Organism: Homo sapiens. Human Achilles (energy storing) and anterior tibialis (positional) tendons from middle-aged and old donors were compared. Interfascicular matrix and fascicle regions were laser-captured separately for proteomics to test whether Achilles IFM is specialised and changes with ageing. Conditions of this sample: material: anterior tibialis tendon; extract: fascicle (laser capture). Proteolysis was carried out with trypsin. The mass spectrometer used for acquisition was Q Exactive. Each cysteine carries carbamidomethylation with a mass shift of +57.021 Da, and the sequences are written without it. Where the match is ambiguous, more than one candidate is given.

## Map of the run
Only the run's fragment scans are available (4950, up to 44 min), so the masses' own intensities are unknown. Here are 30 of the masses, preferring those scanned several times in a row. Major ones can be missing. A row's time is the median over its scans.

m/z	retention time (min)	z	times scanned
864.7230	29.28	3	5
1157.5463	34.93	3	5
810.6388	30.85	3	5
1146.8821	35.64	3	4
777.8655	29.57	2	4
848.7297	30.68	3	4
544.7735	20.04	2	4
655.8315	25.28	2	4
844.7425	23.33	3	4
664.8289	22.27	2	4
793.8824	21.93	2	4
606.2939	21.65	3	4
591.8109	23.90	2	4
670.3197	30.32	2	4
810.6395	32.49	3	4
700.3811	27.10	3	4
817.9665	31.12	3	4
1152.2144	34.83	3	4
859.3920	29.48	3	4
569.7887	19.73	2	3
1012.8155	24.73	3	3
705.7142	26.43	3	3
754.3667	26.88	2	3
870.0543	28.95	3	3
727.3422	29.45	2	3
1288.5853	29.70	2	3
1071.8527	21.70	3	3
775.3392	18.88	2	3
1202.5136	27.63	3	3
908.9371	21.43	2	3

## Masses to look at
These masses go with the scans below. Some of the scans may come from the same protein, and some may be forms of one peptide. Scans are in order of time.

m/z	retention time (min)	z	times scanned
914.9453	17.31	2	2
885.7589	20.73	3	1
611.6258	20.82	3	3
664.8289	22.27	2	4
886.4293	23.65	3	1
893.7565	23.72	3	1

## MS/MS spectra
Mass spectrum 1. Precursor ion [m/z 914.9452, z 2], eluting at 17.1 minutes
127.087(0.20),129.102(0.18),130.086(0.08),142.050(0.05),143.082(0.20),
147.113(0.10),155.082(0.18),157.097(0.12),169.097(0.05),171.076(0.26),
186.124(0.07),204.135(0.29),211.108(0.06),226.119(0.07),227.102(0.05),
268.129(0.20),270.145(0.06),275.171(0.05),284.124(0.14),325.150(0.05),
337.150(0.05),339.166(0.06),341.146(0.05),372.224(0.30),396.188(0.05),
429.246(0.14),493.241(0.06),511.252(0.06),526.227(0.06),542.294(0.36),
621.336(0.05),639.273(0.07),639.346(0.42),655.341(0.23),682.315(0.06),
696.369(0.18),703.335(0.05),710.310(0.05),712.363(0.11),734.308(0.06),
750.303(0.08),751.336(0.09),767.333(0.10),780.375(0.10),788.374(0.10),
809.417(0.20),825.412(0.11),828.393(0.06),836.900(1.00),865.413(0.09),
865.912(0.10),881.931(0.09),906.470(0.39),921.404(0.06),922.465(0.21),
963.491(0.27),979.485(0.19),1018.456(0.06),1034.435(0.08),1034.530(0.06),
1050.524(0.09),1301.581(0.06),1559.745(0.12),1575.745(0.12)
Possible peptides:
* VGP(ox)P(ox)GPSGNAGPP(ox)GPP(ox)GPAGK [speculative]
* VGPP(ox)GP(ox)SGNAGPP(ox)GPP(ox)GPAGK [speculative]
* VGPP(ox)GPSGNAGP(ox)P(ox)GPP(ox)GPAGK [speculative]
* VGP(ox)PGP(ox)SGNAGPP(ox)GPP(ox)GPAGK [speculative]
Positional isomers that this scan does not fully resolve.
Explained peaks (top candidate):
836.90  y19++
639.35  y7
906.47  y10
542.29  y6
372.22  y4
204.14  y2
963.49  y11
171.08  int GP(ox)
127.09  int GP-CO
809.42  y9
268.13  int P(ox)GP
143.08  int GP(ox)-CO
696.37  y8
129.10  a2
155.08  int GP
429.25  y5
284.12  int GP(ox)P(ox)
1559.75  y18
157.10  b2
147.11  y1
865.91  y20++ iso1
780.38  y18++
865.41  y20++
130.09  y1-NH3
186.12  y2-H2O
226.12  int AGP
828.39  y19-NH3++
526.23  int P(ox)GPSGN
493.24  int PP(ox)GPAG
1034.53  y12
211.11  int PP(ox)
339.17  int AGPP(ox)
270.15  b3
341.15  int GP(ox)P(ox)G
227.10  int P(ox)P(ox)
275.17  y3
325.15  int GPP(ox)G
169.10  int PA
396.19  int P(ox)GPAG

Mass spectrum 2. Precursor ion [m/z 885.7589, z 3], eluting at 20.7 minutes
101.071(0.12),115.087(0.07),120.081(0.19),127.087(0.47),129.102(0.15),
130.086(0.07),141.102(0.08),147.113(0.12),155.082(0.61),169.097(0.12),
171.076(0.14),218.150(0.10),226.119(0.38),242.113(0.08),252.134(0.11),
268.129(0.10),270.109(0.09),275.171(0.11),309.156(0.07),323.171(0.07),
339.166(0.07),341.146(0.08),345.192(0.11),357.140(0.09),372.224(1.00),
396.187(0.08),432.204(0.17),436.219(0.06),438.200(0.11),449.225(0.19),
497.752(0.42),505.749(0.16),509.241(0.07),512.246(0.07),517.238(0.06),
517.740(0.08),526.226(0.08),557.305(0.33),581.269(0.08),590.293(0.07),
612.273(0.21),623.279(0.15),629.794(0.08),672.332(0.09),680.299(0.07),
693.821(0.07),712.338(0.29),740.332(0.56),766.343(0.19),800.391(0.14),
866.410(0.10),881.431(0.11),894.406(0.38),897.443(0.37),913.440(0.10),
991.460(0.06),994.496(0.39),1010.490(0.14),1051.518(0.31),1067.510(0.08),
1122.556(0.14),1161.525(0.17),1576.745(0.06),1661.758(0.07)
Possible peptides: unassigned

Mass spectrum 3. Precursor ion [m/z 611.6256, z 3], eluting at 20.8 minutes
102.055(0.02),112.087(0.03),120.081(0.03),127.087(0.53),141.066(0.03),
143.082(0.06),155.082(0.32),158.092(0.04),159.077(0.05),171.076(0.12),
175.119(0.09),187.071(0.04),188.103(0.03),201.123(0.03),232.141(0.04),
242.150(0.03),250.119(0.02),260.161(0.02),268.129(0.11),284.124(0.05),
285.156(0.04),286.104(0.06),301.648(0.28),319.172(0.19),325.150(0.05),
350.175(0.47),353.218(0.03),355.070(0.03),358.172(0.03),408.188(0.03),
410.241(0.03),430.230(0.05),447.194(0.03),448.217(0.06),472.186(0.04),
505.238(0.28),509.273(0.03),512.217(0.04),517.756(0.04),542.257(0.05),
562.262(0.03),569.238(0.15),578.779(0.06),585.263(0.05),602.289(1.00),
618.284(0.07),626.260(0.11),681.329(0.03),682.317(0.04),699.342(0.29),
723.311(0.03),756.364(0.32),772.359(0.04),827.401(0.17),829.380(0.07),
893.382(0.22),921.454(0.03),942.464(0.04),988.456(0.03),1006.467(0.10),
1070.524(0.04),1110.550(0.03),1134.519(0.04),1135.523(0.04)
Possible peptides:
* GPP(ox)GPM(ox)GPP(ox)GLAGPPGESGR [speculative]
* GPP(ox)GPM(ox)GPP(ox)GIAGPPGESGR [speculative]
* GPP(ox)GP(ox)MGPP(ox)GLAGPPGESGR [speculative]
Explained peaks (top candidate):
602.29  y6
127.09  a2
350.18  y7++
155.08  b2
756.36  y8
699.34  y7
505.24  y5
301.65  y6++
893.38  b10
319.17  y3
827.40  y9
569.24  b6
171.08  int P(ox)G
626.26  b7
268.13  b3
1006.47  b11
175.12  y1
829.38  b10-CH4SO
448.22  y4
143.08  int P(ox)G-CO
585.26  y6-NH3
159.08  int GE-CO
325.15  b4
284.12  int PGE
682.32  y7-NH3
158.09  y1-NH3
942.46  b11-CH4SO
187.07  int GE
472.19  int P(ox)GPM(ox)G
1070.52  b13-CH4SO
1135.52  b13 iso1
772.36  b9-CH4SO
232.14  y2
1134.52  b13
512.22  int PP(ox)GPM(ox)
681.33  y7-H2O
242.15  int GLA
1110.55  y12
562.26  b7-CH4SO
723.31  b8
988.46  b11-H2O
509.27  int PP(ox)GLAG
112.09  Imm-R-NH3
250.12  b3-H2O
102.06  Imm-E

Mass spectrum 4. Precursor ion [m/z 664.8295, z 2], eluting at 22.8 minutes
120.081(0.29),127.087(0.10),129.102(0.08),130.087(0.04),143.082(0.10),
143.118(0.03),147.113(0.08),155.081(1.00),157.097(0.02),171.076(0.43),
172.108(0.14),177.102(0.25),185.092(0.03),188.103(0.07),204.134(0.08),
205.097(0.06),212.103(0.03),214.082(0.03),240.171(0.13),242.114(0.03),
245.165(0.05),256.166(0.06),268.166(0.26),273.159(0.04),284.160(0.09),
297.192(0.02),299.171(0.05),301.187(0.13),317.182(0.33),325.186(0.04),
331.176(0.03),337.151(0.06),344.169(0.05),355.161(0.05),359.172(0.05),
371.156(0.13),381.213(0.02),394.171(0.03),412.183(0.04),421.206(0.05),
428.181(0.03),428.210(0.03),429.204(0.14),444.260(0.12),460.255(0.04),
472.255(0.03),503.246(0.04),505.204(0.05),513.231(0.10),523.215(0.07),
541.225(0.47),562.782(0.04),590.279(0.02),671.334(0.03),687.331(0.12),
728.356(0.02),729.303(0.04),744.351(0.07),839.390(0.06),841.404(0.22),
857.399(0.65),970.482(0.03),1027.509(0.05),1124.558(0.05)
Possible peptides:
* GFPGLP(ox)GPSGEP(ox)GK [speculative]
* GFPGIP(ox)GPSGEP(ox)GK [speculative]
Leucine and isoleucine cannot be told apart here.
Explained peaks (top candidate):
857.40  y9
541.23  int P(ox)GPSGE
317.18  y3
120.08  Imm-F
268.17  int PGL
177.10  a2
429.20  y9++
371.16  int PSGE
444.26  a5
687.33  y7
284.16  int GLP(ox)
204.13  y2
147.11  y1
129.10  y1-H2O
744.35  y8
205.10  b2
839.39  y9-H2O
359.17  b4
344.17  y7++
355.16  int P(ox)GPS
1027.51  y11
299.17  y3-H2O
1124.56  y12
412.18  int P(ox)GPSG
503.25  y5
562.78  y12++
130.09  y1-NH3
331.18  a4
472.26  b5
428.21  y4-H2O
242.11  int GPS
970.48  y10
590.28  y6
381.21  int PGLP(ox)

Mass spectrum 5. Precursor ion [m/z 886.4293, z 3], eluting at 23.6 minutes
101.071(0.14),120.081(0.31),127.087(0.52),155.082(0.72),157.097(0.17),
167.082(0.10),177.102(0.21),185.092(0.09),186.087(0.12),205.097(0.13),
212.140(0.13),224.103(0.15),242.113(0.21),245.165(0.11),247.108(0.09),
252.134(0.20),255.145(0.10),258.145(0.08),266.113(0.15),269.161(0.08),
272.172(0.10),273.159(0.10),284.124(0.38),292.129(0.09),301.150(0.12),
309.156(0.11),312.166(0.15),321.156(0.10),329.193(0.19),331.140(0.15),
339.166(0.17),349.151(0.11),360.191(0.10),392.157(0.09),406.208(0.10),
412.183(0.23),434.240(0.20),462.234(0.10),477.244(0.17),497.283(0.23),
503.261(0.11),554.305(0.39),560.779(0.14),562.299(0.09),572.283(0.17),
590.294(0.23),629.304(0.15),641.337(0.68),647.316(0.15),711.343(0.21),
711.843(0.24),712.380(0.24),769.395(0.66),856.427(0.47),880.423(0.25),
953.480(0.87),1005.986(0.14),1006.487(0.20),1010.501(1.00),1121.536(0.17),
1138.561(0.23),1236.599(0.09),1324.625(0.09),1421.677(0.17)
Possible peptides:
* GFSGLQGPPGPPGSPGEQGPSGASGPAGPR [firm]
Explained peaks:
1010.50  y12
953.48  y11
155.08  int GP
641.34  y7
769.40  y9
127.09  int GP-CO
856.43  y10
554.31  y6
284.12  int PGE
120.08  Imm-F
880.42  y20++
711.84  y16++ iso1
712.38  y8
590.29  b6
412.18  int PGEQ
497.28  y5
1138.56  y13
711.34  y16++
177.10  a2
242.11  int PGS
434.24  a5
252.13  int GPP
1006.49  y23++ iso1
329.19  y3
1121.54  y13-NH3
1421.68  y16
339.17  int PPGS
477.24  y11++
157.10  int SP-CO
572.28  b6-H2O
331.14  b4-H2O
647.32  b7
224.10  int PGS-H2O
629.30  b7-H2O
266.11  int PGE-H2O
312.17  y3-NH3
101.07  Imm-Q
560.78  y13-H2O++
1005.99  y23++
205.10  b2
186.09  int QG
349.15  b4
503.26  int PPGPPG
309.16  int GPPG
406.21  int PGPPG
272.17  y2
462.23  b5
255.15  y2-NH3
321.16  a4
167.08  int SP-H2O
1324.63  y15
292.13  b3
1236.60  b14
562.30  a6
185.09  int SP
258.15  int SGL

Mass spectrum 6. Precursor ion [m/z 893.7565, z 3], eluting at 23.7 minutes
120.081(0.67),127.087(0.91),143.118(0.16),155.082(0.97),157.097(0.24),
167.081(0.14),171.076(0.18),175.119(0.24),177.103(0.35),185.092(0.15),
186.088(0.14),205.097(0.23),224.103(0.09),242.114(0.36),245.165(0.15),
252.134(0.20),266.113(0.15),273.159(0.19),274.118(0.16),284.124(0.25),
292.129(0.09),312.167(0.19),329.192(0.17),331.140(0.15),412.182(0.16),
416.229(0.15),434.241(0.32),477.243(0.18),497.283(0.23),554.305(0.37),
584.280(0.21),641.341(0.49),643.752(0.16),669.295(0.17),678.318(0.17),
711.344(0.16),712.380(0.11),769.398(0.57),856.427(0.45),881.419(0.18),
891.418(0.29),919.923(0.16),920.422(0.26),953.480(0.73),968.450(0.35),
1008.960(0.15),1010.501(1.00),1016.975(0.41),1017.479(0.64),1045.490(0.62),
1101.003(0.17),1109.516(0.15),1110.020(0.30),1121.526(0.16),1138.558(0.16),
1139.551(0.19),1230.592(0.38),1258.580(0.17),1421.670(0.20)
Possible peptides: no reliable match

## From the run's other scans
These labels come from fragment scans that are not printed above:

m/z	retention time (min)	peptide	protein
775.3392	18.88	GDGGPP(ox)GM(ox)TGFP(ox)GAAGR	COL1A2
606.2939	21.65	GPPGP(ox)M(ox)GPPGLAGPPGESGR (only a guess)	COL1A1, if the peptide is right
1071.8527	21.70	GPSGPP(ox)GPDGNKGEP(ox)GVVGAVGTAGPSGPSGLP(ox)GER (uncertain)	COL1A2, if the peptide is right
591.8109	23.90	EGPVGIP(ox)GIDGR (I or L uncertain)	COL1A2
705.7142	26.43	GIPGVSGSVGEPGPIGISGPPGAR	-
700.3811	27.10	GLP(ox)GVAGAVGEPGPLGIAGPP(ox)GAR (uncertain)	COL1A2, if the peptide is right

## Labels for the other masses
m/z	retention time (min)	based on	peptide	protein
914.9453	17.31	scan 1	VGP(ox)P(ox)GPSGNAGPP(ox)GPP(ox)GPAGK (only a guess)	COL1A1, if the peptide is right
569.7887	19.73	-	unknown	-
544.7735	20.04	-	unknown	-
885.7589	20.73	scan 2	unknown	-
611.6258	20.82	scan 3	GPP(ox)GPM(ox)GPP(ox)GLAGPPGESGR (only a guess)	COL1A1, if the peptide is right
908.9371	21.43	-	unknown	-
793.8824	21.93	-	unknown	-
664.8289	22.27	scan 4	GFPGLP(ox)GPSGEP(ox)GK (only a guess)	COL1A1 (or a close relative), if the peptide is right
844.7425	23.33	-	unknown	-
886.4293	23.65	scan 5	GFSGLQGPPGPPGSPGEQGPSGASGPAGPR	COL1A1
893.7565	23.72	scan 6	unknown	-
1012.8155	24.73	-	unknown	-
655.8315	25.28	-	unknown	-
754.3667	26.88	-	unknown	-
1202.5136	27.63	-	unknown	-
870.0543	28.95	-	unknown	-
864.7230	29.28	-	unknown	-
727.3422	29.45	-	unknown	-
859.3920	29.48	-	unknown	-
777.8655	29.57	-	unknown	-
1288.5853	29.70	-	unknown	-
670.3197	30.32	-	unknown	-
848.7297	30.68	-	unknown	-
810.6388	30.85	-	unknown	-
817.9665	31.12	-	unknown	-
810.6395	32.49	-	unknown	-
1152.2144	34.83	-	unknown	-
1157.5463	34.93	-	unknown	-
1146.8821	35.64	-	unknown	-